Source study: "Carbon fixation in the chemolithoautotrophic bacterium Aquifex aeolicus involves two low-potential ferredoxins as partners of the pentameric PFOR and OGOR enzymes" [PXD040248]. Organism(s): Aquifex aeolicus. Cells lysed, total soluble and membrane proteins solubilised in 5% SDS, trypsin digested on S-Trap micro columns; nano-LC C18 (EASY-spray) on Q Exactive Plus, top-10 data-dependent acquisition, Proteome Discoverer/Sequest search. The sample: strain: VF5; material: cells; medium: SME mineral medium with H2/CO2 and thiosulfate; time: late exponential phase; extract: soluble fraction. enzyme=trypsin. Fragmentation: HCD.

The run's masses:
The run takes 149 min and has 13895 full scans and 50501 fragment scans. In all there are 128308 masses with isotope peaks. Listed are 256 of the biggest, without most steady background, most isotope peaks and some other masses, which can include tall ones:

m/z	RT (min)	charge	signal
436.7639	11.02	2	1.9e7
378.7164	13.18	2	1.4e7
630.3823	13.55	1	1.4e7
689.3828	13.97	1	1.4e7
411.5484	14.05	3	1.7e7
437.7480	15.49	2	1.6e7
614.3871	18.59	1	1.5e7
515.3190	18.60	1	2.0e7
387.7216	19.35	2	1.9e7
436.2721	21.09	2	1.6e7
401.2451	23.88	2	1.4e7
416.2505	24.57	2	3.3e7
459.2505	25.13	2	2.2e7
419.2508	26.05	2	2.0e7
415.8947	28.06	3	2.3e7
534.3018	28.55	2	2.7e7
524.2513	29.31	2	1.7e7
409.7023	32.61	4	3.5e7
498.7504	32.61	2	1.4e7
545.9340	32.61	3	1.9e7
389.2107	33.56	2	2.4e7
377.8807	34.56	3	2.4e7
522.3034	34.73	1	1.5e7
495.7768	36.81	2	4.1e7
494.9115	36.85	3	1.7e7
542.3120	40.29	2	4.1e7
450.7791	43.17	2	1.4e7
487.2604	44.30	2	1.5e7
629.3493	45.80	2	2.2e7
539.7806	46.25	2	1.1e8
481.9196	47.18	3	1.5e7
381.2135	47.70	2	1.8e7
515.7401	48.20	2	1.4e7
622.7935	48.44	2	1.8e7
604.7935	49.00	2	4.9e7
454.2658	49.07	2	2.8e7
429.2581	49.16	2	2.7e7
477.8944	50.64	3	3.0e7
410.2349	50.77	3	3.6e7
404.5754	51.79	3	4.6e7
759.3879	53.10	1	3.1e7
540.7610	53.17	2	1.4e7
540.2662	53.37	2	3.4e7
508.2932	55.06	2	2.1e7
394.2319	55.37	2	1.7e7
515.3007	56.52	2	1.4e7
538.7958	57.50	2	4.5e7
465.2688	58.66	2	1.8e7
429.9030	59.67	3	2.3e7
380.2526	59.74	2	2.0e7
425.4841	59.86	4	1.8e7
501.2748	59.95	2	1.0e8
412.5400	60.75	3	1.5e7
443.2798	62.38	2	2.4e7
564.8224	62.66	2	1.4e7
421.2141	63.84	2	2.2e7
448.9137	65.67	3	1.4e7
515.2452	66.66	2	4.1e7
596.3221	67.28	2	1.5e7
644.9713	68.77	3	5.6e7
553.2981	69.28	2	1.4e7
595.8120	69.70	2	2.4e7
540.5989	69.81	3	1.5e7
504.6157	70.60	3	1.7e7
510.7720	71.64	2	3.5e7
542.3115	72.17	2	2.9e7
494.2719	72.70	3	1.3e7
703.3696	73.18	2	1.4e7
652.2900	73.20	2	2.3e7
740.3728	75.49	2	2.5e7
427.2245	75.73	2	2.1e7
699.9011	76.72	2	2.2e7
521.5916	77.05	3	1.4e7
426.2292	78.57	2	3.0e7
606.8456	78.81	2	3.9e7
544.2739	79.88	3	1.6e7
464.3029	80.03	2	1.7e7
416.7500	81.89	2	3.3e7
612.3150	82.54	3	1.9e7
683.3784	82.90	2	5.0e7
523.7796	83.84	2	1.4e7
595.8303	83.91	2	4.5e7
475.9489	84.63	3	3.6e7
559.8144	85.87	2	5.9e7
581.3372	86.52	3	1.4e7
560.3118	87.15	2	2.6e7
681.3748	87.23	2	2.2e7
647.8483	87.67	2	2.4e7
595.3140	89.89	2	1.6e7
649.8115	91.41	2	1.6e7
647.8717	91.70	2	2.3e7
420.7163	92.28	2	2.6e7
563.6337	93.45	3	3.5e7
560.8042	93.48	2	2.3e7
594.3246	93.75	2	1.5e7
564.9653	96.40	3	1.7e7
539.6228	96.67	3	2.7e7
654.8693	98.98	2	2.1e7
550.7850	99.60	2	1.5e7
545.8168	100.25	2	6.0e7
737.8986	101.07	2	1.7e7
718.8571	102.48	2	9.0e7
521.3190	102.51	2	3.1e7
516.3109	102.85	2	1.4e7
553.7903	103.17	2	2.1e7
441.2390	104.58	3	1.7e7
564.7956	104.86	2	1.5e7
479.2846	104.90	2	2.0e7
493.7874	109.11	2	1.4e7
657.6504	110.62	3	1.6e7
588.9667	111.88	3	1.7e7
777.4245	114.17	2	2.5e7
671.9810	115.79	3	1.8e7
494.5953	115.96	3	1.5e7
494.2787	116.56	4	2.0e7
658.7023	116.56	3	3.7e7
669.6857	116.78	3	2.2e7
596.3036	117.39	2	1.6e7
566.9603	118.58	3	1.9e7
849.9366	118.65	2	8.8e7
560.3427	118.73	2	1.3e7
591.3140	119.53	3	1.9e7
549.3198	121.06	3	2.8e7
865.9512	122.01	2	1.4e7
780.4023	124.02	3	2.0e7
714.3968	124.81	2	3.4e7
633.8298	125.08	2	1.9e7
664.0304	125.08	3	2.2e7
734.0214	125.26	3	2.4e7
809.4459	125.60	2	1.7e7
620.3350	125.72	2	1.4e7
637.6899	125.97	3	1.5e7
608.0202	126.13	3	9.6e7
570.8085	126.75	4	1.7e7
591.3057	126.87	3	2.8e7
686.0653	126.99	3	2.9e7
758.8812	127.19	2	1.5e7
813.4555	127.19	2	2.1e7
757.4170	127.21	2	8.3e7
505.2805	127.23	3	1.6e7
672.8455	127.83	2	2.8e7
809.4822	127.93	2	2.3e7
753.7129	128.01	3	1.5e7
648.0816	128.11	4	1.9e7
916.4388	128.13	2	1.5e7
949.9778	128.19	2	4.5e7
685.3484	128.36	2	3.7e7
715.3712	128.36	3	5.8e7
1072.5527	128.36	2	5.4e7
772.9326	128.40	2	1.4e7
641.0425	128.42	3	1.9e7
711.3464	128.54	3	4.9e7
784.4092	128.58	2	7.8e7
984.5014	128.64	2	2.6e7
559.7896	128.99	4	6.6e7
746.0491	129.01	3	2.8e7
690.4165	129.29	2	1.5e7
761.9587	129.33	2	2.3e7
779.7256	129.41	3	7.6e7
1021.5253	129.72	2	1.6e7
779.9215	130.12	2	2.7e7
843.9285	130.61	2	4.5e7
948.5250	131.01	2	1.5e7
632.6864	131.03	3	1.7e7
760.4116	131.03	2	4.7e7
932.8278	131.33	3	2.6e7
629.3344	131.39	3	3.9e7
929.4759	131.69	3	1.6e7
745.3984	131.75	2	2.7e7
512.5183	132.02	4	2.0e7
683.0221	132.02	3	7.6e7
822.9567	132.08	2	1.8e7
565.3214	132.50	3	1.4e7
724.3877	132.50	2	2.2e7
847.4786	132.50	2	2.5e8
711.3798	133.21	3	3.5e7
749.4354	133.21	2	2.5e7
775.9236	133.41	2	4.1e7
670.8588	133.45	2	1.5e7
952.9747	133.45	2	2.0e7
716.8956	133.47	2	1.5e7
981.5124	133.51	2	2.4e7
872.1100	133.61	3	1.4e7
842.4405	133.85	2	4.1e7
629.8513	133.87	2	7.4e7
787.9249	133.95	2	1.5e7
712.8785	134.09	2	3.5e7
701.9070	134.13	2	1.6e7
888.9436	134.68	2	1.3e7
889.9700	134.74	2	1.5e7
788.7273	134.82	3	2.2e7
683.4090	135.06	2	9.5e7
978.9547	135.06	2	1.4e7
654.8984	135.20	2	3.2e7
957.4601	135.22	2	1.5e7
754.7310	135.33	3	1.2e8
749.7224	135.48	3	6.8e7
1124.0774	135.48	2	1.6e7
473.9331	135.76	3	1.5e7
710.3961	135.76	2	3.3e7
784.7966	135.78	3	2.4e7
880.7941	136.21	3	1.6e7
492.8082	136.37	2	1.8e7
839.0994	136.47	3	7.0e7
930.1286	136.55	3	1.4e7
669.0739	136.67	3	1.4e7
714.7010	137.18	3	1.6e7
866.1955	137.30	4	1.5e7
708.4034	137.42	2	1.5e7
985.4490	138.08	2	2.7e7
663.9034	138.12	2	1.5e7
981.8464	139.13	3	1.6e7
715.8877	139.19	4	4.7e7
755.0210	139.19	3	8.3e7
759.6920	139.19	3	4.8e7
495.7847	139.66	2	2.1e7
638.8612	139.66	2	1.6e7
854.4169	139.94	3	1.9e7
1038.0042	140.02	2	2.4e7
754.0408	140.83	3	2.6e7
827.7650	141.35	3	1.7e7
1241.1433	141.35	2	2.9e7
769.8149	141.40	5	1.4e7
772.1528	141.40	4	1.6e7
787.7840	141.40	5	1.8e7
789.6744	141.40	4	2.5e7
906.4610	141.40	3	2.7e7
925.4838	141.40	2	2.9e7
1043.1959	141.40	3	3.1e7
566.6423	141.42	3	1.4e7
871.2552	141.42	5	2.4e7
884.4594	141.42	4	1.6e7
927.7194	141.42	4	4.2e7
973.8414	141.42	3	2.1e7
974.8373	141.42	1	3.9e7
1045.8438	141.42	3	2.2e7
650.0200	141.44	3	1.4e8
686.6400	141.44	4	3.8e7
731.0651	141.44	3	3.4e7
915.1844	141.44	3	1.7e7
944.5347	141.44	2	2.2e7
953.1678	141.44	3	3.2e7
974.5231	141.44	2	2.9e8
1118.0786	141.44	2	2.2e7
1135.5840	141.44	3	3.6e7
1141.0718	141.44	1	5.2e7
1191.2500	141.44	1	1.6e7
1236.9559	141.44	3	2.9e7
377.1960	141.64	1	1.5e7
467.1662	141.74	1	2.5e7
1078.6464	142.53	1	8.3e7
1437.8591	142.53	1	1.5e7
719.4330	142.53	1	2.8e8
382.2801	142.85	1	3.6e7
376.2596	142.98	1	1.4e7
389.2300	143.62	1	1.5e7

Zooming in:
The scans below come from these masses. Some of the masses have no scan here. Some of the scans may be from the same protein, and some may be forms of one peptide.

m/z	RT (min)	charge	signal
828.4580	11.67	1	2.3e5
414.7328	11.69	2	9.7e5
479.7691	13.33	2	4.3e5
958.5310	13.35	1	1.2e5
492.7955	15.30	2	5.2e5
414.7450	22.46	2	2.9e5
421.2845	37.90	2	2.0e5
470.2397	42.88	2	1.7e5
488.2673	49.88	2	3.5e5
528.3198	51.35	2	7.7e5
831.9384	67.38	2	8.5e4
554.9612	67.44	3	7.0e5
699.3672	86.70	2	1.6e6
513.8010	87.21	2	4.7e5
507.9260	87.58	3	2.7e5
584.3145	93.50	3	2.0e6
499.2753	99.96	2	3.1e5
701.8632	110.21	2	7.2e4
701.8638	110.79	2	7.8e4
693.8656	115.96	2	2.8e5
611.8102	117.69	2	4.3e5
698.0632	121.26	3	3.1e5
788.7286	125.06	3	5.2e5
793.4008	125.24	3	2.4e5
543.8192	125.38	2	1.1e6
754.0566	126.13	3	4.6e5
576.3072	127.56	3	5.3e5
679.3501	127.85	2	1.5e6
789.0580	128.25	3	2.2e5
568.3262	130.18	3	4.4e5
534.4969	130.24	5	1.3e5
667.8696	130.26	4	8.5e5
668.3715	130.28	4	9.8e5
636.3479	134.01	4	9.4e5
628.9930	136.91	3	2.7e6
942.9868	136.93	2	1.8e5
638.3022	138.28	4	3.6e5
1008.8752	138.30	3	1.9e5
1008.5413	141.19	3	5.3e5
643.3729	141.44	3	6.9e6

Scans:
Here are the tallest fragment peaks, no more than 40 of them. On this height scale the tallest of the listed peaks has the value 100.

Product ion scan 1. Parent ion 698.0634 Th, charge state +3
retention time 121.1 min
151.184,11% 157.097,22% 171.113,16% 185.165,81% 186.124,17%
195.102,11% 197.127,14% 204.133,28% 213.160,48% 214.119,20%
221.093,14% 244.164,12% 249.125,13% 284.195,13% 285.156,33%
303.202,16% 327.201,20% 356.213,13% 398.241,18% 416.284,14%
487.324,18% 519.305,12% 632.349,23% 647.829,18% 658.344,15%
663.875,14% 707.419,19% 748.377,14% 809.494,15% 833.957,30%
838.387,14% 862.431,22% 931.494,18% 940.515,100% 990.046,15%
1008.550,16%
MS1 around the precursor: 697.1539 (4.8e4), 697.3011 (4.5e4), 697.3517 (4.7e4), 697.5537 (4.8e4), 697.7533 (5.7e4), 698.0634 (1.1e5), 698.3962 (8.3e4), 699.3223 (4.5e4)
Peptide: IVNVLRNPEEEVNVALVGK
Probability: 99%
Explained peaks: y2 at 204.133, y3 at 303.202, y4 at 416.284, y5 at 487.324, y5(2+) at 244.164, y15(2+) at 833.957, y17(2+) at 940.515, y18(2+) at 990.046, b2 at 213.160, b3 at 327.201, b7 at 809.494, y2-18 at 186.124, y17-18(2+) at 931.494, a2 at 185.165, int. VG at 157.097, int. VA at 171.113, int. VN at 214.119, int. VAL at 284.195, int. NVA at 285.156, int. NVAL at 398.241

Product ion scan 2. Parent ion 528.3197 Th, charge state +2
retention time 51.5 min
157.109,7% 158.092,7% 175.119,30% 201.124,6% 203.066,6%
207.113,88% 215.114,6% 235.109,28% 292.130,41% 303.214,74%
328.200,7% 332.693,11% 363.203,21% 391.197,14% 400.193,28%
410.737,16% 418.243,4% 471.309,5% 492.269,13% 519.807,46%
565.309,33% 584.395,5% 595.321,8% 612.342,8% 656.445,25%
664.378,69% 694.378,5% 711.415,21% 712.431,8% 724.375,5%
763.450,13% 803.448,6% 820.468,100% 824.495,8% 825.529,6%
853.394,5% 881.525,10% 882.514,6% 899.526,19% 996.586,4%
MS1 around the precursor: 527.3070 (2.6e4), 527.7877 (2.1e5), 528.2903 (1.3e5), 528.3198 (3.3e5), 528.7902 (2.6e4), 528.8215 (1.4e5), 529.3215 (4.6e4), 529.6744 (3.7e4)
Peptide: RGADVIVIGR
Probability: 99%
Explained peaks: y1 at 175.119, y6 at 656.445, y9 at 899.526, b4 at 400.193, b6 at 612.342, b7 at 711.415, b8 at 824.495, b9 at 881.525, y1-18 at 157.109, y1-17 at 158.092, y2-17 at 215.114, y3-17 at 328.200, y9-17 at 882.514, b6-17 at 595.321, b7-17 at 694.378, prec-17(2+) at 519.807
Probable second peptide in the scan: AYGVVFDKR/2 at m/z 527.79, with b2 at 235.109, b3 at 292.130, y2 at 303.214, b4 at 391.197, y3 at 418.243, y4 at 565.309, y5 at 664.378, y6 at 763.450, y7 at 820.468

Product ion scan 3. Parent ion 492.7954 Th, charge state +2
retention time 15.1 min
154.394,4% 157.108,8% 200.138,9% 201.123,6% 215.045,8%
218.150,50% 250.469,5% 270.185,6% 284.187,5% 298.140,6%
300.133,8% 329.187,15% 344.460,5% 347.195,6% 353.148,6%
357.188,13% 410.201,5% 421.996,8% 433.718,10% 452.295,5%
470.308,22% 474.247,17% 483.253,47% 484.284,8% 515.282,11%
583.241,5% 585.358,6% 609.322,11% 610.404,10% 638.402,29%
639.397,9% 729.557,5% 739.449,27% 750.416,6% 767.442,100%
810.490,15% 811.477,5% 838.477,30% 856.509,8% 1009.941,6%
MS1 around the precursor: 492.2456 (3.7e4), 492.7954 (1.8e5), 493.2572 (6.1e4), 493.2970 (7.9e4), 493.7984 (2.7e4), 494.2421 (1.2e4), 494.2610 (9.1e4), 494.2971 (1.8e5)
Peptide: RVLTPAEAK
Probability: 99%
Explained peaks: y2 at 218.150, y3 at 347.195, y5 at 515.282, b4 at 470.308, b5(2+) at 284.187, b6 at 638.402, b7 at 767.442, b8 at 838.477, y2-18 at 200.138, y2-17 at 201.123, y3-18 at 329.187, b4-18 at 452.295, b7-17 at 750.416, a6 at 610.404, a7 at 739.449, a8 at 810.490, prec-17(2+) at 484.284, int. PAE at 298.140

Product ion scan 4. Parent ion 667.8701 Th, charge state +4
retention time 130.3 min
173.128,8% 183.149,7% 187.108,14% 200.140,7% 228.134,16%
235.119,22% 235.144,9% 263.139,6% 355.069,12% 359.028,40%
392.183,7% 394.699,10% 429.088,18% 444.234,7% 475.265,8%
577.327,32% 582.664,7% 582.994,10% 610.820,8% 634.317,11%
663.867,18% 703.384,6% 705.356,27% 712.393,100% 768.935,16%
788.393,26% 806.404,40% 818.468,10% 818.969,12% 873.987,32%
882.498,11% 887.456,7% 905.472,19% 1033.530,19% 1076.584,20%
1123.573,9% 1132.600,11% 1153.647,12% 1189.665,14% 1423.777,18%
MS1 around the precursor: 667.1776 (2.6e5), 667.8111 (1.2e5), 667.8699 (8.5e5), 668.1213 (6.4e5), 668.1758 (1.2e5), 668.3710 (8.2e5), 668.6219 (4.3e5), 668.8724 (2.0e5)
Peptide: KGDYLGATVQVIPHITEEIKESIK
Probability: 90%
Explained peaks: y9 at 1076.584, y10 at 1189.665, y11(2+) at 663.867, y12 at 1423.777, y12(2+) at 712.393, y12(3+) at 475.265, y13(2+) at 768.935, y14(2+) at 818.468, y15(2+) at 882.498, b6 at 634.317, b7 at 705.356, b8 at 806.404, b9 at 905.472, b10 at 1033.530, b11 at 1132.600, y12-18(2+) at 703.384, y15-17(2+) at 873.987, b8-18 at 788.393, b8-18(2+) at 394.699, b9-18 at 887.456, b9-18(2+) at 444.234, int. VQ-28 at 200.140, int. VQ at 228.134, int. PH at 235.119, int. DYL at 392.183, y14(2+) M+1 at 818.969

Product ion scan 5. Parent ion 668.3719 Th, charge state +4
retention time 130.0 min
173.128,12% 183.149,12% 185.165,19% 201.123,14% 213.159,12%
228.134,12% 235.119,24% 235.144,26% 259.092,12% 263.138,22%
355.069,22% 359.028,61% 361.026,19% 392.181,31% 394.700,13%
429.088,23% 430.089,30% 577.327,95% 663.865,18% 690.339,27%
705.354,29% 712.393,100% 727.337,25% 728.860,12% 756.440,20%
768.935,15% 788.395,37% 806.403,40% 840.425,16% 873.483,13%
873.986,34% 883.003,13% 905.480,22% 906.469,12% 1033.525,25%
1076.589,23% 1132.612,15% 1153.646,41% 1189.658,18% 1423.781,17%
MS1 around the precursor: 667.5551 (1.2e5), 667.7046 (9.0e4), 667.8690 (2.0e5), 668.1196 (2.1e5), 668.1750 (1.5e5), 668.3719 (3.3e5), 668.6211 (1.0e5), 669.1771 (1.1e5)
Peptide: KGDYLGATVQVIPHITEEIKESIK isolated at M+2
Probability: 90%
Explained peaks: y9 at 1076.589, y10 at 1189.658, y11(2+) at 663.865, y12 at 1423.781, y12(2+) at 712.393, y13(2+) at 768.935, b7 at 705.354, b8 at 806.403, b9 at 905.480, b10 at 1033.525, b11 at 1132.612, y15-18(2+) at 873.483, y15-17(2+) at 873.986, b8-18 at 788.395, b8-18(2+) at 394.700, int. TV-28 at 173.128, int. VI-28 at 185.165, int. TV at 201.123, int. VI at 213.159, int. VQ at 228.134, int. PH at 235.119, int. EE at 259.092, int. DYL at 392.181

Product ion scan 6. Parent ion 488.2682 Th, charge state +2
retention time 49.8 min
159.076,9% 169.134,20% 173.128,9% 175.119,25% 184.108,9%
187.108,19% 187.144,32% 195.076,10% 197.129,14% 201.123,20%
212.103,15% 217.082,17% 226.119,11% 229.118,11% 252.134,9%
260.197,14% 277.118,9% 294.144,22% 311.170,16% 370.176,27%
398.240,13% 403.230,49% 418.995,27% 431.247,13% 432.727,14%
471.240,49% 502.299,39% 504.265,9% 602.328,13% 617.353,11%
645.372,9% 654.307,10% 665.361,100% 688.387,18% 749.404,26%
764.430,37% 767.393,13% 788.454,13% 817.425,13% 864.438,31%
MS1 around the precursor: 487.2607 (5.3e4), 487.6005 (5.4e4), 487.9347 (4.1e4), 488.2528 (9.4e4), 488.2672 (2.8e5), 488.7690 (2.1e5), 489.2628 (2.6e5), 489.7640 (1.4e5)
Peptide: NPVYVVER
Probability: 99%
Explained peaks: y1 at 175.119, y3 at 403.230, y4 at 502.299, y5 at 665.361, y6 at 764.430, y7(2+) at 431.247, b2 at 212.103, b3 at 311.170, b2-17 at 195.076, b3-17 at 294.144, a2 at 184.108, int. PV-28 at 169.134, int. PV at 197.129, int. VE-28 at 201.123, int. VE at 229.118

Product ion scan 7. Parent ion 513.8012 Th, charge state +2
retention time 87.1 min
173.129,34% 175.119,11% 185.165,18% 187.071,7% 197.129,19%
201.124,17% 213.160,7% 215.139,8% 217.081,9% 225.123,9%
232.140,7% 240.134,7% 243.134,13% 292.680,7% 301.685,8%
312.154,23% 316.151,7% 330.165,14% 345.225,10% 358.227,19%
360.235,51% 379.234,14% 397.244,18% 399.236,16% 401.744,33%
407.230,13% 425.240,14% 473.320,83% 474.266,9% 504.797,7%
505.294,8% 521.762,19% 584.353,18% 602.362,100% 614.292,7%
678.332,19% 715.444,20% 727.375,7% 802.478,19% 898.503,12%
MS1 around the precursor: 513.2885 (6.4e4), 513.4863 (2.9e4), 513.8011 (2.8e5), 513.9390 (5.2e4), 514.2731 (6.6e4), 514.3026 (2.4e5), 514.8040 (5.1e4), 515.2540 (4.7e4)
Peptide: [-17.0265]-QLSLELGRK
Probability: 99%
Explained peaks: y3 at 360.235, y4 at 473.320, y5 at 602.362, y5(2+) at 301.685, y6 at 715.444, y6(2+) at 358.227, y7 at 802.478, y7(2+) at 401.744, b2 at 225.123, b3 at 312.154, b4 at 425.240, y5-18 at 584.353, y5-18(2+) at 292.680, b4-18 at 407.230, a2 at 197.129, a4 at 397.244, prec-18(2+) at 504.797, prec-17(2+) at 505.294, int. LS-28 at 173.129, int. LS at 201.124, int. LE-28 at 215.139, int. LE at 243.134, int. SLE at 330.165

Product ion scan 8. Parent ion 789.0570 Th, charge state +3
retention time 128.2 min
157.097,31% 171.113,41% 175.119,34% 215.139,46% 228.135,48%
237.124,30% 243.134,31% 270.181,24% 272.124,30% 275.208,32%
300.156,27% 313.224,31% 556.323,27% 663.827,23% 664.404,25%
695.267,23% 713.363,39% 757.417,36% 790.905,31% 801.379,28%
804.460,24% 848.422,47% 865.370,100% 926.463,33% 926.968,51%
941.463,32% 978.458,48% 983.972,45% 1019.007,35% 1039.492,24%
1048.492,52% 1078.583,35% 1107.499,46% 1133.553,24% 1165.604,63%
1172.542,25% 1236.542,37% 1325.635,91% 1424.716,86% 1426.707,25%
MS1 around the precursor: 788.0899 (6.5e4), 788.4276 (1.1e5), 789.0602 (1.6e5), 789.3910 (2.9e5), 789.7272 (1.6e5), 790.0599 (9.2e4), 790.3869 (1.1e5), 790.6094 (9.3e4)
Peptide: VGIEN[+0.9840]GVDGVVC[+57.0215]SGEEVEFLKK
Probability: 98%
Explained peaks: y2 at 275.208, y5 at 664.404, y9 at 1078.583, y10 at 1165.604, y11 at 1325.635, y12 at 1424.716, y14(2+) at 790.905, y15(2+) at 848.422, y17(2+) at 926.463, y18(2+) at 983.972, y19(2+) at 1048.492, y21(2+) at 1133.553, b2 at 157.097, b3 at 270.181, b10 at 941.463, y19-18(2+) at 1039.492, int. GI at 171.113, int. IE-28 at 215.139, int. IE at 243.134, int. N[+0.9840]GV at 272.124, int. GIE at 300.156, y17(2+) M+1 at 926.968

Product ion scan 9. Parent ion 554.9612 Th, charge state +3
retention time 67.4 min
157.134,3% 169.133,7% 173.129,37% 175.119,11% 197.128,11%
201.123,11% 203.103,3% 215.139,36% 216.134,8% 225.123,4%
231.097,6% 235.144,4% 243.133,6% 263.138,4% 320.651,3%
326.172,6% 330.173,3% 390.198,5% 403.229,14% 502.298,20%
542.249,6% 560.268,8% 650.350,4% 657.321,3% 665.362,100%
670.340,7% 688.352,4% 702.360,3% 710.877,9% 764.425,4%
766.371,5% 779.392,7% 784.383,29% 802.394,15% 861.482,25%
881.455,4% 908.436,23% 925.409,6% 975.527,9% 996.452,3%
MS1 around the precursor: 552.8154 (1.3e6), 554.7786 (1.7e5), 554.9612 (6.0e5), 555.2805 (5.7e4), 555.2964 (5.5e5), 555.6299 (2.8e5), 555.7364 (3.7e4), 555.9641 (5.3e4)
Against scan 6, this peptide measures about 687.34 Da heavier. Recurring here: scan 6's y1, y3, y4, y5 and y6.
Peptide: EITESKNPVYVVER
Probability: 99%
Explained peaks: y1 at 175.119, y3 at 403.229, y4 at 502.298, y5 at 665.362, y6 at 764.425, y7 at 861.482, y8 at 975.527, y12(2+) at 710.877, b2 at 243.133, b6 at 688.352, b7 at 802.394, y12-17(2+) at 702.360, b2-18 at 225.123, b3-18 at 326.172, b5-18 at 542.249, b6-18 at 670.340, b7-18 at 784.383, a2 at 215.139, int. PV-28 at 169.133, int. PV at 197.128, int. TE-28 at 203.103, int. SK at 216.134, int. TE at 231.097, int. VY-28 at 235.144, int. VY at 263.138
Probable second peptide in the scan: TVEEFINEK/2 at m/z 554.78, with b2 at 201.123, y3 at 390.198, y5 at 650.350, y6 at 779.392, y7 at 908.436

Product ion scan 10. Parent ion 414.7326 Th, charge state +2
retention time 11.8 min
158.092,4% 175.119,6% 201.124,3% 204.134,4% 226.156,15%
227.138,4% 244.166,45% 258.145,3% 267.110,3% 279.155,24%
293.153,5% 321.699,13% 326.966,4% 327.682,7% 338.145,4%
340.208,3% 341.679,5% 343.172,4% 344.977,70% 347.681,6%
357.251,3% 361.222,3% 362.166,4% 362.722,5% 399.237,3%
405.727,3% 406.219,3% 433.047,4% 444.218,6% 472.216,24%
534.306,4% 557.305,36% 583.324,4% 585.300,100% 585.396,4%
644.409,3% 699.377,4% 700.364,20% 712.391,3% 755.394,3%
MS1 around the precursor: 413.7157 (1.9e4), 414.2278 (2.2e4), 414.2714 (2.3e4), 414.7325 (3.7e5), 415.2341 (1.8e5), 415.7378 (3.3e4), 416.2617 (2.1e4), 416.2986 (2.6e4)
Peptide: ADRELPK
Probability: 98%
Explained peaks: y2 at 244.166, y3 at 357.251, y5(2+) at 321.699, b3 at 343.172, b4 at 472.216, b5 at 585.300, b5(2+) at 293.153, b6(2+) at 341.679, y2-18 at 226.156, y2-17 at 227.138, a4 at 444.218, a5 at 557.305, prec-18(2+) at 405.727, prec-17(2+) at 406.219, int. REL at 399.237

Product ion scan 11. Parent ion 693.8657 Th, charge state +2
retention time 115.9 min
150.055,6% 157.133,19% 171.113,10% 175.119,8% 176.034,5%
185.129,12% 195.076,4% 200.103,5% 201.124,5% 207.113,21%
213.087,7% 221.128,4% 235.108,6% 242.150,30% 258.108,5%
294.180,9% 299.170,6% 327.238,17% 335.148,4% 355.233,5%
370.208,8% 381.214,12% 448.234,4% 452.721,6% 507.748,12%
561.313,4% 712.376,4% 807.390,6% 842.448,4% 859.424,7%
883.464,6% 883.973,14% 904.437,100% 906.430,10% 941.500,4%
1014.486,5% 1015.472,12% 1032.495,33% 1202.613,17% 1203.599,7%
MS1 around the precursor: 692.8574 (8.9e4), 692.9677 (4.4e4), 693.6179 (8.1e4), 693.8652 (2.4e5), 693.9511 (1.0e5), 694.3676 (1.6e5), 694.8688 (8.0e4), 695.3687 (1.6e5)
Peptide: AIGIQPDMIIC[+57.0215]R
Probability: 99%
Explained peaks: y1 at 175.119, y2 at 335.148, y3 at 448.234, y4 at 561.313, y6 at 807.390, y7 at 904.437, y7(2+) at 452.721, y8 at 1032.495, y10 at 1202.613, b2 at 185.129, b3 at 242.150, b4 at 355.233, y8-18 at 1014.486, y8-17 at 1015.472, y8-18(2+) at 507.748, a2 at 157.133, a4 at 327.238, int. IG at 171.113, int. PD at 213.087, int. GIQ at 299.170

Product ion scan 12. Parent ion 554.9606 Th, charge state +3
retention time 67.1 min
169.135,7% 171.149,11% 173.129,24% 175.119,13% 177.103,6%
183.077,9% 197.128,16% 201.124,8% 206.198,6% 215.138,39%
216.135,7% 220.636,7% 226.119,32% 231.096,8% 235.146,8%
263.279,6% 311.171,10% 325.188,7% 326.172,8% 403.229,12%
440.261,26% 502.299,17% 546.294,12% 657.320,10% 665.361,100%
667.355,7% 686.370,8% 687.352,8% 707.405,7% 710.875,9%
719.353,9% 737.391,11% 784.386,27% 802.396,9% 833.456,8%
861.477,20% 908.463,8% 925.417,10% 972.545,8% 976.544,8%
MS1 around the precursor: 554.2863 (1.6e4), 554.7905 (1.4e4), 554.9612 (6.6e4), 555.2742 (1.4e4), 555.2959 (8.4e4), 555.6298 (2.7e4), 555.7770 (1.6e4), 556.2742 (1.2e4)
Same precursor as scan 9 and at about the same time. The peaks in common include that scan's b7, y1, y3, y4, y5, y7 and y12(2+).
Peptide: EITESKNPVYVVER
Probability: 90%
Explained peaks: y1 at 175.119, y3 at 403.229, y4 at 502.299, y5 at 665.361, y7 at 861.477, y12(2+) at 710.875, b7 at 802.396, b3-18 at 326.172, b7-18 at 784.386, a2 at 215.138, int. PV-28 at 169.135, int. PV at 197.128, int. SK at 216.135, int. TE at 231.096, int. NPV at 311.171

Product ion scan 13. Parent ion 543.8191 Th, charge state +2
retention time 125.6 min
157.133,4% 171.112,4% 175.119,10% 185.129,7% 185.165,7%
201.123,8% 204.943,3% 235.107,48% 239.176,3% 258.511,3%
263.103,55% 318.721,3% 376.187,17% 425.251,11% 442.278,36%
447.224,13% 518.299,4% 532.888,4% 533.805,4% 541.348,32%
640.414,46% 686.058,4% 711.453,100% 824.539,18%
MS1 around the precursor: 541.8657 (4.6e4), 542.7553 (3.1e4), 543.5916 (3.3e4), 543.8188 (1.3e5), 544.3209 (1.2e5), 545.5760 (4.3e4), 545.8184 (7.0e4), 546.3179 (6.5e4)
Peptide: DFIAVVPGIR
Probability: 99%
Explained peaks: y1 at 175.119, y4 at 442.278, y5 at 541.348, y6 at 640.414, y7 at 711.453, y8 at 824.539, b2 at 263.103, b3 at 376.187, b4 at 447.224, y4-17 at 425.251, a2 at 235.107, int. IA-28 at 157.133, int. AV at 171.112, int. IA at 185.129

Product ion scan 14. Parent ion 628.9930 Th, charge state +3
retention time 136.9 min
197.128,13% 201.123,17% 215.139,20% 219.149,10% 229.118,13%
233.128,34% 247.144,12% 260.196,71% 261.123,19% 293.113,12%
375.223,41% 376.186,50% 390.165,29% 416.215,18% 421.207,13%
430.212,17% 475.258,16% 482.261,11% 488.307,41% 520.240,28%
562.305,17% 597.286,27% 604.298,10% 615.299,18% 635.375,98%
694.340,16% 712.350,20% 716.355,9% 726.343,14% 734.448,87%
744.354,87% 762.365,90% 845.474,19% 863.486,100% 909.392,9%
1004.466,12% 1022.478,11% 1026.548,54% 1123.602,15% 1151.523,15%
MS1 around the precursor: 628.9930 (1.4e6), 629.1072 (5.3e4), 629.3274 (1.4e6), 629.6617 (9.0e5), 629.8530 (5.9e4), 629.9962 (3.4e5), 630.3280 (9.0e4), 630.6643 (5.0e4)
Peptide: ELKEDFPYEVFLDLK
Probability: 99%
Explained peaks: y2 at 260.196, y3 at 375.223, y4 at 488.307, y5 at 635.375, y6 at 734.448, y7 at 863.486, y8 at 1026.548, y9 at 1123.602, y9(2+) at 562.305, b5 at 615.299, b6 at 762.365, b7(2+) at 430.212, b8 at 1022.478, b9 at 1151.523, y7-18 at 845.474, b4-18 at 482.261, b5-18 at 597.286, b6-18 at 744.354, b7-18(2+) at 421.207, b8-18 at 1004.466, a2 at 215.139, int. EV-28 at 201.123, int. VF-28 at 219.149, int. EV at 229.118, int. PY-28 at 233.128, int. VF at 247.144, int. PY at 261.123, int. YE at 293.113, int. EVF at 376.186, int. PYE at 390.165, int. VFLD at 475.258, int. KEDF at 520.240

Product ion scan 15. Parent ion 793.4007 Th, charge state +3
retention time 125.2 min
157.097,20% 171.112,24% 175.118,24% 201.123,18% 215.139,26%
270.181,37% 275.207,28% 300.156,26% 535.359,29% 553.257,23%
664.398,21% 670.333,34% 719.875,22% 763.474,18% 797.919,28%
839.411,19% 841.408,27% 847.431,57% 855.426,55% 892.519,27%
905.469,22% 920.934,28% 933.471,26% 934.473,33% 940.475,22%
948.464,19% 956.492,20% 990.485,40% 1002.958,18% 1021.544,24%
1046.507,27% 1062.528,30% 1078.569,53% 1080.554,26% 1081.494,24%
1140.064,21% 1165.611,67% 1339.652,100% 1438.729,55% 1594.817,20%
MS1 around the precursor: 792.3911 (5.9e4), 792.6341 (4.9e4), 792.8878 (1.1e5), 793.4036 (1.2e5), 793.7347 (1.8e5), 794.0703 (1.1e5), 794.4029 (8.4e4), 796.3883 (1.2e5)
Compared with scan 8, this peptide measures about 13.03 Da heavier. Recurring here: that scan's b2, b3, y2, y5, y9 and y10. Moved by the same mass, divided by the ion's charge: scan 8's y18(2+) to 990.485, y21(2+) to 1140.064.
Peptide: VGIENGVDGVVC[+71.0371]SGEEVEFLKK
Probability: 90%
Explained peaks: y2 at 275.207, y4 at 535.359, y5 at 664.398, y6 at 763.474, y7 at 892.519, y8 at 1021.544, y9 at 1078.569, y10 at 1165.611, y11 at 1339.652, y11(2+) at 670.333, y12 at 1438.729, y12(2+) at 719.875, y14 at 1594.817, y14(2+) at 797.919, y15(2+) at 855.426, y17(2+) at 933.471, y18(2+) at 990.485, y21(2+) at 1140.064, b2 at 157.097, b3 at 270.181, b9 at 841.408, b10 at 940.475, y19-17(2+) at 1046.507, b6-17 at 553.257, int. GI at 171.112, int. GIE at 300.156

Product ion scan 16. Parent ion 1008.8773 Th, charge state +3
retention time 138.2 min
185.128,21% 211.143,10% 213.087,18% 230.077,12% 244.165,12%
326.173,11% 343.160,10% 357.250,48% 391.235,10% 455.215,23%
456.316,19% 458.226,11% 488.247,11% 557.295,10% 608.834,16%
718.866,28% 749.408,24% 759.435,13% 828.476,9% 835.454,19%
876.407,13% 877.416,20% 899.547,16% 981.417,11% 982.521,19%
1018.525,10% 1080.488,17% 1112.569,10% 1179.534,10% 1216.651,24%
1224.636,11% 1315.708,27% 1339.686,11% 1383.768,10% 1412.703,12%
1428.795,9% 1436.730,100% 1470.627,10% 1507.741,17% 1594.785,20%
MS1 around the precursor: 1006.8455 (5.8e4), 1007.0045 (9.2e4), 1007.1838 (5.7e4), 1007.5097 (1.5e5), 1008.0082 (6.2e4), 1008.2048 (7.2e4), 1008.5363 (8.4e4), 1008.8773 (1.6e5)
Peptide: IALFTNVKEEAVISAPDLEFSYEVPLK isolated at M+2
Probability: 99%
Explained peaks: y3 at 357.250, y4 at 456.316, y7 at 835.454, y8 at 982.521, y10 at 1224.636, y11 at 1339.686, y12 at 1436.730, y12(2+) at 718.866, y13 at 1507.741, y14 at 1594.785, b2 at 185.128, b7 at 759.435, b11 at 1216.651, b11(2+) at 608.834, b12 at 1315.708, b13 at 1428.795, b14-18(2+) at 749.408, int. PL at 211.143, int. PD at 213.087, int. PDL at 326.173, int. PDLE at 455.215, int. KEEA at 458.226

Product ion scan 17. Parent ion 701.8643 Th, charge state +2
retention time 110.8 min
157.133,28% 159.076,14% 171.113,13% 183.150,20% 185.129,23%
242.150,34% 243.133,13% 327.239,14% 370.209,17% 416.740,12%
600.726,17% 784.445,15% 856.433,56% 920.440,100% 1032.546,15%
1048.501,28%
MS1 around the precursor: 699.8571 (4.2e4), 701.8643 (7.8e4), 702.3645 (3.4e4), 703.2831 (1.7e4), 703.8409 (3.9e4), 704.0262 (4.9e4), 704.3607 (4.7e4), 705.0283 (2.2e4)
Relative to scan 11, the neutral mass is about 16.00 Da heavier. The peaks in common include scan 11's b2 and b3. Shifted by that mass: scan 11's y7 to 920.440, y8 to 1048.501.
Peptide: AIGIQPDM[+15.9949]IIC[+57.0215]R
Probability: 90%
Explained peaks: y7 at 920.440, y8 at 1048.501, b2 at 185.129, b3 at 242.150, y7-64 at 856.433, a2 at 157.133, int. IG at 171.113

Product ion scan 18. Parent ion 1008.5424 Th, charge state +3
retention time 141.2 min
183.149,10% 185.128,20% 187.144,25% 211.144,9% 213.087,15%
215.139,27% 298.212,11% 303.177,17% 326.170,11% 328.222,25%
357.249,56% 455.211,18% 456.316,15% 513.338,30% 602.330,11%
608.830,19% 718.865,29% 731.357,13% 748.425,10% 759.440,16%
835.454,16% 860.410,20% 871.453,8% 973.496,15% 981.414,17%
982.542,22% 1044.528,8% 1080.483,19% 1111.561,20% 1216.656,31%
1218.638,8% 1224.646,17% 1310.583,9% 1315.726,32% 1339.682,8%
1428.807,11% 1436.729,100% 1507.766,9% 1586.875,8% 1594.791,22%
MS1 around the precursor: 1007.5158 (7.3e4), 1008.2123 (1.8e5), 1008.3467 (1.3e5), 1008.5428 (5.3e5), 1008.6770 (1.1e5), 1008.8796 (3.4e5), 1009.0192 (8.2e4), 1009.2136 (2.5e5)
Peptide: IALFTNVKEEAVISAPDLEFSYEVPLK isolated at M+1
Probability: 99%
Explained peaks: y3 at 357.249, y4 at 456.316, y6 at 748.425, y7 at 835.454, y9 at 1111.561, y10 at 1224.646, y11 at 1339.682, y12 at 1436.729, y12(2+) at 718.865, y13 at 1507.766, y14 at 1594.791, b2 at 185.128, b3 at 298.212, b7 at 759.440, b11 at 1216.656, b11(2+) at 608.830, b12 at 1315.726, b13 at 1428.807, b15 at 1586.875, int. PL-28 at 183.149, int. PL at 211.144, int. PD at 213.087, int. PDL at 326.170, int. PDLE at 455.211

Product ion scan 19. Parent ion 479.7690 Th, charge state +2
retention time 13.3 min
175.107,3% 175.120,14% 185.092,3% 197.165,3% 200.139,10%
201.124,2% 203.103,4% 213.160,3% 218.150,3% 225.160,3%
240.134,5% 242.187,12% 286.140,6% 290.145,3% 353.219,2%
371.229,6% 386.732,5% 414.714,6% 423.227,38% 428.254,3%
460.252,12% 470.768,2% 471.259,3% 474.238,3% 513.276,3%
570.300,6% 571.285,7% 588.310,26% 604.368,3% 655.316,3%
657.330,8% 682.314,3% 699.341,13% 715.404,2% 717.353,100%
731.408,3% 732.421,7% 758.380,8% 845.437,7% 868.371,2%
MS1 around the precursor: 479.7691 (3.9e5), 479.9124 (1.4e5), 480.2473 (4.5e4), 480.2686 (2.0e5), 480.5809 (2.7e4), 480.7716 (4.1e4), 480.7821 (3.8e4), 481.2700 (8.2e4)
Peptide: LKEQGIDR
Probability: 99%
Explained peaks: y1 at 175.120, y2 at 290.145, y4 at 460.252, y5 at 588.310, y6 at 717.353, y7(2+) at 423.227, b2 at 242.187, b3 at 371.229, y5-18 at 570.300, y5-17 at 571.285, y6-18 at 699.341, y7-17(2+) at 414.714, b2-17 at 225.160, b3-18 at 353.219, prec-18(2+) at 470.768, prec-17(2+) at 471.259, int. GID at 286.140

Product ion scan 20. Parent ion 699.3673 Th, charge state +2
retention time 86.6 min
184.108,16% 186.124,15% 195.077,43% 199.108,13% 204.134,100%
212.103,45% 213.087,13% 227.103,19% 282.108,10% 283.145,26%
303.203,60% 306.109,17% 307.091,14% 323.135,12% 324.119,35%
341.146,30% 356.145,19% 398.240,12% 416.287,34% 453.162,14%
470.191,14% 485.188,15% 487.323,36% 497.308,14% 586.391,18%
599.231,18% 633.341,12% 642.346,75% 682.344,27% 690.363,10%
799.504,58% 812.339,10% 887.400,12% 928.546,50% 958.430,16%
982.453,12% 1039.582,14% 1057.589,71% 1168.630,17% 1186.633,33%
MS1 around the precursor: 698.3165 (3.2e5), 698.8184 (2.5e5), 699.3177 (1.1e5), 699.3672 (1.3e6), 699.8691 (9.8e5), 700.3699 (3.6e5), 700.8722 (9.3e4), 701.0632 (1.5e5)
Relative to scan 1, this peptide measures about 694.45 Da lighter. Shared peaks include scan 1's y2, y3, y4 and y5.
Peptide: NPEEEVNVALVGK
Probability: 99%
Explained peaks: y2 at 204.134, y3 at 303.203, y4 at 416.287, y5 at 487.323, y6 at 586.391, y8 at 799.504, y9 at 928.546, y10 at 1057.589, y11 at 1186.633, y12(2+) at 642.346, b2 at 212.103, b3 at 341.146, b4 at 470.191, b5 at 599.231, b7 at 812.339, b9 at 982.453, y2-18 at 186.124, y10-18 at 1039.582, y11-18 at 1168.630, y12-18(2+) at 633.341, b2-17 at 195.077, b3-18 at 323.135, b3-17 at 324.119, b4-17 at 453.162, a2 at 184.108, prec-18(2+) at 690.363, int. PE-28 at 199.108, int. PE at 227.103, int. PEE at 356.145, int. NVAL at 398.240, int. PEEE at 485.188

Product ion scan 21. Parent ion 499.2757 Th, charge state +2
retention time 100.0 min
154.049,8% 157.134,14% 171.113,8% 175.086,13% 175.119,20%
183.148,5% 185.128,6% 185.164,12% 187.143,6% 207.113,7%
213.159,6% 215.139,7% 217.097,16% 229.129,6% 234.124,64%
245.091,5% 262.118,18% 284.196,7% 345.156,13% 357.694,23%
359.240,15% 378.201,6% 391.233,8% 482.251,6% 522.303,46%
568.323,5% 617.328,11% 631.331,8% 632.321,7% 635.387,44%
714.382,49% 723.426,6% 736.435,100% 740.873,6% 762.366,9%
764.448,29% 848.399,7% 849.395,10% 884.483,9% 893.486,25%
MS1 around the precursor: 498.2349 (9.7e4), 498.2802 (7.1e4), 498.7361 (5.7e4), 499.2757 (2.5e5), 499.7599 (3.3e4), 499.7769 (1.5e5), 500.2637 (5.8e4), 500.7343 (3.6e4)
Peptide: NFTLYLAR
Probability: 99%
Explained peaks: y1 at 175.119, y3 at 359.240, y4 at 522.303, y5 at 635.387, y6 at 736.435, b2 at 262.118, y2-17 at 229.129, b2-17 at 245.091, b3-18 at 345.156, a2 at 234.124, int. LA-28 at 157.134, int. LA at 185.128, int. TL-28 at 187.143, int. TL at 215.139, int. TLY at 378.201

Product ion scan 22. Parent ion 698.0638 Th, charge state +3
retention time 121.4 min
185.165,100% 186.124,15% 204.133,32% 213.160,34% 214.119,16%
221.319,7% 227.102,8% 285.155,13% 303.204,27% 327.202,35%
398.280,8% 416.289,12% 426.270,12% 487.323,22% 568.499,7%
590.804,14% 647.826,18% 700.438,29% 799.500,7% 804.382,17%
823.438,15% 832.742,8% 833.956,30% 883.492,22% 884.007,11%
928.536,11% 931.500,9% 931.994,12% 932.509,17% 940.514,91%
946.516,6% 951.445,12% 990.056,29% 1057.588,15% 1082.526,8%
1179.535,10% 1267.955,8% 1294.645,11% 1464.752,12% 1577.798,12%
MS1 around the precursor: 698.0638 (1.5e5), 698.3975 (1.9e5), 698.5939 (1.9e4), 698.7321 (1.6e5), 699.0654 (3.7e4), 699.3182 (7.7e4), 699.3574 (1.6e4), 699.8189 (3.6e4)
The same precursor as scan 1 and at about the same time. Recurring here: scan 1's b3, y2, y3, y4, y5, y15(2+), y17(2+) and y18(2+).
Peptide: IVNVLRNPEEEVNVALVGK
Probability: 99%
Explained peaks: y2 at 204.133, y3 at 303.204, y4 at 416.289, y5 at 487.323, y7 at 700.438, y8 at 799.500, y9 at 928.536, y10 at 1057.588, y15(2+) at 833.956, y16(2+) at 883.492, y17(2+) at 940.514, y18(2+) at 990.056, b2 at 213.160, b3 at 327.202, b4 at 426.270, y2-18 at 186.124, y17-18(2+) at 931.500, y17-17(2+) at 931.994, a2 at 185.165, int. VN at 214.119, int. PE at 227.102, int. NVA at 285.155

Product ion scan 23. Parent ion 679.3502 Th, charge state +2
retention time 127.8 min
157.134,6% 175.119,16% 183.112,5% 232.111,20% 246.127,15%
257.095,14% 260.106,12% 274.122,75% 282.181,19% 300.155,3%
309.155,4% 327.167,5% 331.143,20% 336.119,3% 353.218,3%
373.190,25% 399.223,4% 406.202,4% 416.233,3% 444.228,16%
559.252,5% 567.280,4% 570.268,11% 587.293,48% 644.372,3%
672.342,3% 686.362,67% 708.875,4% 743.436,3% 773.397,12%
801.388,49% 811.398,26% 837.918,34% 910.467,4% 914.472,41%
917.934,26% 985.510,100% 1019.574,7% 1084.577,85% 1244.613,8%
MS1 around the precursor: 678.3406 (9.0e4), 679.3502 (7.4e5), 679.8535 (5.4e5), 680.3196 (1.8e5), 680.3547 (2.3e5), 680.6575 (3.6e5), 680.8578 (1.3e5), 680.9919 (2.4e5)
Peptide: IC[+57.0215]VALDVPWER
Probability: 99%
Explained peaks: y1 at 175.119, y4 at 587.293, y5 at 686.362, y6 at 801.388, y7 at 914.472, y8 at 985.510, y9 at 1084.577, y10 at 1244.613, b2 at 274.122, b3 at 373.190, b4 at 444.228, b6 at 672.342, y4-17 at 570.268, a2 at 246.127, a4 at 416.233, int. C[+57.0215]V-28 at 232.111, int. C[+57.0215]V at 260.106, int. ALD at 300.155, int. C[+57.0215]VA at 331.143, int. VALD at 399.223

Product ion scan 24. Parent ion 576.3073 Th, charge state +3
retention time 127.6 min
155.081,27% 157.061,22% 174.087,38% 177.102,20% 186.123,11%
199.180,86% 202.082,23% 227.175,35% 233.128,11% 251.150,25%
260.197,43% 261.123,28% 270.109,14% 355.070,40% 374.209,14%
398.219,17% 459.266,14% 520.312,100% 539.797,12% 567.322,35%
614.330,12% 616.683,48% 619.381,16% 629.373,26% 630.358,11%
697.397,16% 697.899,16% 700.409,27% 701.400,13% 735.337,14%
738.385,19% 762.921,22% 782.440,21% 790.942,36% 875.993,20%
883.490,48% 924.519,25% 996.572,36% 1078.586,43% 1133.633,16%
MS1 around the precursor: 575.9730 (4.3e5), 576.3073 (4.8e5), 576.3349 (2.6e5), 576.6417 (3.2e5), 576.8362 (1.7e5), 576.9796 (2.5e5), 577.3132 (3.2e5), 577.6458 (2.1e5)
Peptide: NSMFIHLTYVPYIK isolated at M+1
Probability: 99%
Explained peaks: y2 at 260.197, y4 at 520.312, y5 at 619.381, y6 at 782.440, y7 at 883.490, y8 at 996.572, y9 at 1133.633, y9(2+) at 567.322, y11(2+) at 697.397, y12(2+) at 762.921, b2 at 202.082, a2 at 174.087, int. PYI at 374.209, int. FIH at 398.219, y11(2+) M+1 at 697.899

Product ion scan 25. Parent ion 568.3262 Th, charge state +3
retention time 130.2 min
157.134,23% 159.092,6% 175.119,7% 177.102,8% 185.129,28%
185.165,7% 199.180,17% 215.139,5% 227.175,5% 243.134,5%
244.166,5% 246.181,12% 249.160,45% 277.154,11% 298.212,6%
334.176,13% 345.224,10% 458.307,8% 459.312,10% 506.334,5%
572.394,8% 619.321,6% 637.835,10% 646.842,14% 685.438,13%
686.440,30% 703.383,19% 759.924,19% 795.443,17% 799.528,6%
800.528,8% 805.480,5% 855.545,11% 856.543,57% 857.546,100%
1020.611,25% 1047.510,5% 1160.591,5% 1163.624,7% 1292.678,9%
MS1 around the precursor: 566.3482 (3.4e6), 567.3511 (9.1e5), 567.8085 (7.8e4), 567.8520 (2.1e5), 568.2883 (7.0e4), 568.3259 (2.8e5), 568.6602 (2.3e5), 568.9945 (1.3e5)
Peptide: IALIEDDKDLAFLVK
Probability: 99%
Explained peaks: y2 at 246.181, y4 at 506.334, y7 at 805.480, y10 at 1163.624, y11 at 1292.678, y11(2+) at 646.842, y12(2+) at 703.383, y13(2+) at 759.924, y14(2+) at 795.443, b2 at 185.129, b3 at 298.212, y11-18(2+) at 637.835, a2 at 157.134

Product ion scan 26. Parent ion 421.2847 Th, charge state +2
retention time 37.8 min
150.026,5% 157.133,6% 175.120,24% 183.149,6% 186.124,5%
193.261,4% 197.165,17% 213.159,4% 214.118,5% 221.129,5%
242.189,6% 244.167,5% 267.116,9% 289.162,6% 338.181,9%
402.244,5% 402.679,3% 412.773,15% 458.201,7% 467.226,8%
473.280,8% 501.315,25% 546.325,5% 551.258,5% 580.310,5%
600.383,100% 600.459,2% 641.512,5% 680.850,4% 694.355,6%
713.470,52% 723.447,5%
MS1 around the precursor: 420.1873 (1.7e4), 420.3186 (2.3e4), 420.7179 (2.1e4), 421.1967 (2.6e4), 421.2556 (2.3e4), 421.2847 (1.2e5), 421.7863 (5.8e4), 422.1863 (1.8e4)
Peptide: KIVNVLR
Probability: 95%
Explained peaks: y1 at 175.120, y4 at 501.315, y5 at 600.383, y6 at 713.470, b2 at 242.189, prec-17(2+) at 412.773, int. VN-28 at 186.124, int. IV at 213.159, int. VN at 214.118

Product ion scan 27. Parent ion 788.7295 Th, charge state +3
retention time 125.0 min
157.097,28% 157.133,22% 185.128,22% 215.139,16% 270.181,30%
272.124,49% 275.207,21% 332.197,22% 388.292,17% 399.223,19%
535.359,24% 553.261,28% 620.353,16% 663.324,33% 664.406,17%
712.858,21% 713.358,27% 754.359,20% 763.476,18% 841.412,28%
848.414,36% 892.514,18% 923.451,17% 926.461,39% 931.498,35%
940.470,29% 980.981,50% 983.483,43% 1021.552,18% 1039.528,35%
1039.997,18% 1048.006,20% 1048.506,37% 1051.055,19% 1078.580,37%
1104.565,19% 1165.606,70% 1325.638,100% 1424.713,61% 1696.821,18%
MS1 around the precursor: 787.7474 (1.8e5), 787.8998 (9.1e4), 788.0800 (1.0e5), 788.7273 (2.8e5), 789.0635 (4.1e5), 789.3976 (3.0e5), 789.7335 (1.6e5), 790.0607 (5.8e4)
Relative to scan 8, the neutral mass is about 0.98 Da lighter. Recurring here: scan 8's y2, y5, y9, y10, y11, y12, y15(2+) and y17(2+). Moved by the same mass, divided by the ion's charge: scan 8's b10 to 940.470, y18(2+) to 983.483, y19(2+) to 1048.006.
Peptide: VGIENGVDGVVC[+57.0215]SGEEVEFLKK
Probability: 99%
Explained peaks: y2 at 275.207, y3 at 388.292, y4 at 535.359, y5 at 664.406, y6 at 763.476, y7 at 892.514, y8 at 1021.552, y9 at 1078.580, y10 at 1165.606, y11 at 1325.638, y11(2+) at 663.324, y12 at 1424.713, y12(2+) at 712.858, y15(2+) at 848.414, y17(2+) at 926.461, y18(2+) at 983.483, y19(2+) at 1048.006, b2 at 157.097, b3 at 270.181, b4 at 399.223, b9 at 841.412, b10 at 940.470, b11 at 1039.528, b6-17 at 553.261, b10-17 at 923.451, int. GVD at 272.124, y12(2+) M+1 at 713.358, y19(2+) M+1 at 1048.506

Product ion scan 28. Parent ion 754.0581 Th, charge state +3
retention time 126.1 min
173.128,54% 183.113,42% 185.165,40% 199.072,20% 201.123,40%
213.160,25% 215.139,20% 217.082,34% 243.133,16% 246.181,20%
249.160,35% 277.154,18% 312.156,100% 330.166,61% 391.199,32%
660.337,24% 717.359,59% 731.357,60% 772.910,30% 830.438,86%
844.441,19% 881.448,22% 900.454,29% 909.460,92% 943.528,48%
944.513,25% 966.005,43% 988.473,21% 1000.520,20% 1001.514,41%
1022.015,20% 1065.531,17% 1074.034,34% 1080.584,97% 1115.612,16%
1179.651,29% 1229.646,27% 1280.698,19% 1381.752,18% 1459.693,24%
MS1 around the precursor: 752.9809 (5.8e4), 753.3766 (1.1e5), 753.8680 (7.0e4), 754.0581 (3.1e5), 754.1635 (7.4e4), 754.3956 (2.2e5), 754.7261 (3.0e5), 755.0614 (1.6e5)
Peptide: ISELGTDYTTVHLLGGPEMVK
Probability: 99%
Explained peaks: y2 at 246.181, y6 at 660.337, y7 at 717.359, y8 at 830.438, y9 at 943.528, y10 at 1080.584, y11 at 1179.651, y12 at 1280.698, y13 at 1381.752, y14(2+) at 772.910, y17(2+) at 909.460, y18(2+) at 966.005, y20(2+) at 1074.034, b2 at 201.123, b3 at 330.166, y17-18(2+) at 900.454, y19-17(2+) at 1022.015, y20-17(2+) at 1065.531, b2-18 at 183.113, b3-18 at 312.156, a2 at 173.128, int. SE-18 at 199.072, int. EL-28 at 215.139, int. SE at 217.082, int. EL at 243.133

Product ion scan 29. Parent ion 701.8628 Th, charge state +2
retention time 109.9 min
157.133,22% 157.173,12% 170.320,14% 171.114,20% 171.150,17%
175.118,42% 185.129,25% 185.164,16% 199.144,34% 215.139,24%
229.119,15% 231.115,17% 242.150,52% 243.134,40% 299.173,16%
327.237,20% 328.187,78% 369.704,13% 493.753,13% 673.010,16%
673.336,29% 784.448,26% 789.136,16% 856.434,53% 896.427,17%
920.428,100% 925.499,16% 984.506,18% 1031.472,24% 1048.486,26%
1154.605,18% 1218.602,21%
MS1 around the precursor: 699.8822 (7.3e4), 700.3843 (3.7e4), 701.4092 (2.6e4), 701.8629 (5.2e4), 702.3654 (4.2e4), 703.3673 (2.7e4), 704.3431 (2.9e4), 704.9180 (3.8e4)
The same precursor as scan 17. Recurring here: that scan's b2, b3, y7 and y8.
Peptide: AIGIQPDM[+15.9949]IIC[+57.0215]R
Probability: 90%
Explained peaks: y1 at 175.118, y7 at 920.428, y8 at 1048.486, y10 at 1218.602, b2 at 185.129, b3 at 242.150, y7-64 at 856.434, y8-17 at 1031.472, a2 at 157.133, int. GIQ at 299.173

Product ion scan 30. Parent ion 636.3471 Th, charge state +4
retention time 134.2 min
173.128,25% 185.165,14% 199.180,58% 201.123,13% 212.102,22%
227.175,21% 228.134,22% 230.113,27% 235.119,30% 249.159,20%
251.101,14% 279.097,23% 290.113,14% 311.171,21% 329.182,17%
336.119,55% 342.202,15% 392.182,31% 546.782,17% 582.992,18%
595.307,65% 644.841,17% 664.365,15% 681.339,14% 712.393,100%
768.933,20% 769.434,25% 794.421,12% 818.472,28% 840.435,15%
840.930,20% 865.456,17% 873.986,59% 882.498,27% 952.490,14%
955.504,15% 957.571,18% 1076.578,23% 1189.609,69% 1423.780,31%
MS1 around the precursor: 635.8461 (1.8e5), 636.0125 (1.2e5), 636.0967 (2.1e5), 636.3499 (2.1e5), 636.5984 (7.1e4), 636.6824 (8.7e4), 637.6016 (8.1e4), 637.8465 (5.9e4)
Peptide: GDYLGATVQVIPHITEEIKESIK isolated at M+2
Probability: 90%
Explained peaks: y9 at 1076.578, y12 at 1423.780, y12(2+) at 712.393, y13(2+) at 768.933, y14(2+) at 818.472, y15(2+) at 882.498, b3 at 336.119, y15-17(2+) at 873.986, int. GAT-18 at 212.102, int. GAT at 230.113, int. TVQ-18 at 311.171, int. TVQ at 329.182, int. DYL at 392.182, y13(2+) M+1 at 769.434

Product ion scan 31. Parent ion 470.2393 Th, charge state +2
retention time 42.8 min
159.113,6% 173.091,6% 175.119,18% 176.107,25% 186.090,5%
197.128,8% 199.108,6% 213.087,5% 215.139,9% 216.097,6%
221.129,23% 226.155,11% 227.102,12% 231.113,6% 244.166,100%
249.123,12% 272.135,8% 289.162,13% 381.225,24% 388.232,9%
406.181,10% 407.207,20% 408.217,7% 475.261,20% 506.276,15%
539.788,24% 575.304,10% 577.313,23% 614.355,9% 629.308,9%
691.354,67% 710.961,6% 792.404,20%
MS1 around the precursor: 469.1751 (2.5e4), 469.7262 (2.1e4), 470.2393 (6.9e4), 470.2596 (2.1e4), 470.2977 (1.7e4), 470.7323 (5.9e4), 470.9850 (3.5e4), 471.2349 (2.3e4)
Peptide: FTNAVMTR
Probability: 99%
Explained peaks: y1 at 175.119, y3 at 407.207, y4 at 506.276, y5 at 577.313, y5(2+) at 289.162, y6 at 691.354, y7 at 792.404, b2 at 249.123, b2-18 at 231.113, a2 at 221.129

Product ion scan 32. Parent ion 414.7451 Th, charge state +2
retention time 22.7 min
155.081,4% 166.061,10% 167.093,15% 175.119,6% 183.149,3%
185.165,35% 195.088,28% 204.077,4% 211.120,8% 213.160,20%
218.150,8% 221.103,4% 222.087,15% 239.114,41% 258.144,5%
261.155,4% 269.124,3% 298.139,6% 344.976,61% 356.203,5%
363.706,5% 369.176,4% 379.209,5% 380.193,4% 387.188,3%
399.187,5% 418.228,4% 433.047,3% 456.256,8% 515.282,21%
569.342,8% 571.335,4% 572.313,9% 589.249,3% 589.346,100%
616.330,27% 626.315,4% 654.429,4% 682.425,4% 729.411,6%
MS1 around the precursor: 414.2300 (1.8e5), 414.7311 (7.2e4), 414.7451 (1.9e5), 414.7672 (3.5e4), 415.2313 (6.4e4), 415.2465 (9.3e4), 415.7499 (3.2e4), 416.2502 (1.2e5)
Peptide: VLTPAEAK
Probability: 99%
Explained peaks: y2 at 218.150, y4 at 418.228, y5 at 515.282, y5(2+) at 258.144, y6 at 616.330, y7 at 729.411, b2 at 213.160, y7-18(2+) at 356.203, a2 at 185.165, int. PAE at 298.139, int. PAEA at 369.176, int. TPAE at 399.187

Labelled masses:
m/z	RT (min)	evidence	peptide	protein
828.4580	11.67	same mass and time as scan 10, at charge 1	ADRELPK	pyrG
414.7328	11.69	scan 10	ADRELPK	pyrG
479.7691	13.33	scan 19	LKEQGIDR	pyrG
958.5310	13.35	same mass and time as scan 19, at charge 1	LKEQGIDR	pyrG
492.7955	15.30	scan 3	RVLTPAEAK	pyrF
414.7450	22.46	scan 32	VLTPAEAK	pyrF
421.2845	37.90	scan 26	KIVNVLR	pyrG
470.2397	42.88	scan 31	FTNAVMTR	pyrG
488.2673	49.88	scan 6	NPVYVVER	pyrF
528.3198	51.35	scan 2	RGADVIVIGR	pyrF
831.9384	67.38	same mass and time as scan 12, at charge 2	EITESKNPVYVVER	pyrF
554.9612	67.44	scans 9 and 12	EITESKNPVYVVER	pyrF
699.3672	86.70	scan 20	NPEEEVNVALVGK	pyrG
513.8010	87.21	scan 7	[-17.0265]-QLSLELGRK	pyrG
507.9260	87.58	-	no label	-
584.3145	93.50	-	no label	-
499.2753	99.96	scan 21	NFTLYLAR	pyrF
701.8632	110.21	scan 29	AIGIQPDM[+15.9949]IIC[+57.0215]R	pyrG
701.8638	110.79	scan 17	AIGIQPDM[+15.9949]IIC[+57.0215]R	pyrG
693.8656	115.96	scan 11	AIGIQPDMIIC[+57.0215]R	pyrG
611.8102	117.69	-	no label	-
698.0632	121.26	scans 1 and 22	IVNVLRNPEEEVNVALVGK	pyrG
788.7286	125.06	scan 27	VGIENGVDGVVC[+57.0215]SGEEVEFLKK	pyrF
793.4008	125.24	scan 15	VGIENGVDGVVC[+71.0371]SGEEVEFLKK	pyrF
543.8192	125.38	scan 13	DFIAVVPGIR	pyrF
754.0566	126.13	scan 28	ISELGTDYTTVHLLGGPEMVK	pyrF
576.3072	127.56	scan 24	NSMFIHLTYVPYIK isolated at M+1	pyrG
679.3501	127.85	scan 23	IC[+57.0215]VALDVPWER	pyrF
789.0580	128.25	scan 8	VGIEN[+0.9840]GVDGVVC[+57.0215]SGEEVEFLKK	pyrF
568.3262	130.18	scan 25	IALIEDDKDLAFLVK	phoB
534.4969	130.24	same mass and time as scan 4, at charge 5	KGDYLGATVQVIPHITEEIKESIK	pyrG
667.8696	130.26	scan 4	KGDYLGATVQVIPHITEEIKESIK	pyrG
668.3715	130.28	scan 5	KGDYLGATVQVIPHITEEIKESIK isolated at M+2	pyrG
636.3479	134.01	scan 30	GDYLGATVQVIPHITEEIKESIK isolated at M+2	pyrG
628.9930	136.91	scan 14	ELKEDFPYEVFLDLK	pyrF
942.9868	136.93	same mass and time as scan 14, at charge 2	ELKEDFPYEVFLDLK	pyrF
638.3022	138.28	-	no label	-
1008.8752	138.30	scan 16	IALFTNVKEEAVISAPDLEFSYEVPLK isolated at M+2	pyrG
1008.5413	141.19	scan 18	IALFTNVKEEAVISAPDLEFSYEVPLK isolated at M+1	pyrG
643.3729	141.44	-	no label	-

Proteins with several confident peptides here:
- Scans 1, 4, 5, 7, 10, 11, 16, 17, 18, 19, 20, 22, 24, 26, 29, 30 and 31: 12 peptides of CTP synthase (pyrG, O67353). These scans cover residues 78-85, 104-127, 158-180, 199-217, 223-257 and 277-296 of its 531 residues.
- Scans 2, 3, 6, 8, 9, 12, 13, 14, 15, 21, 23, 27, 28 and 32: 11 peptides of Orotidine 5'-phosphate decarboxylase (pyrF, O67520). These scans cover residues 4-14, 50-64, 79-99, 136-165, 170-179, 190-198 and 200-223 of its 231 residues.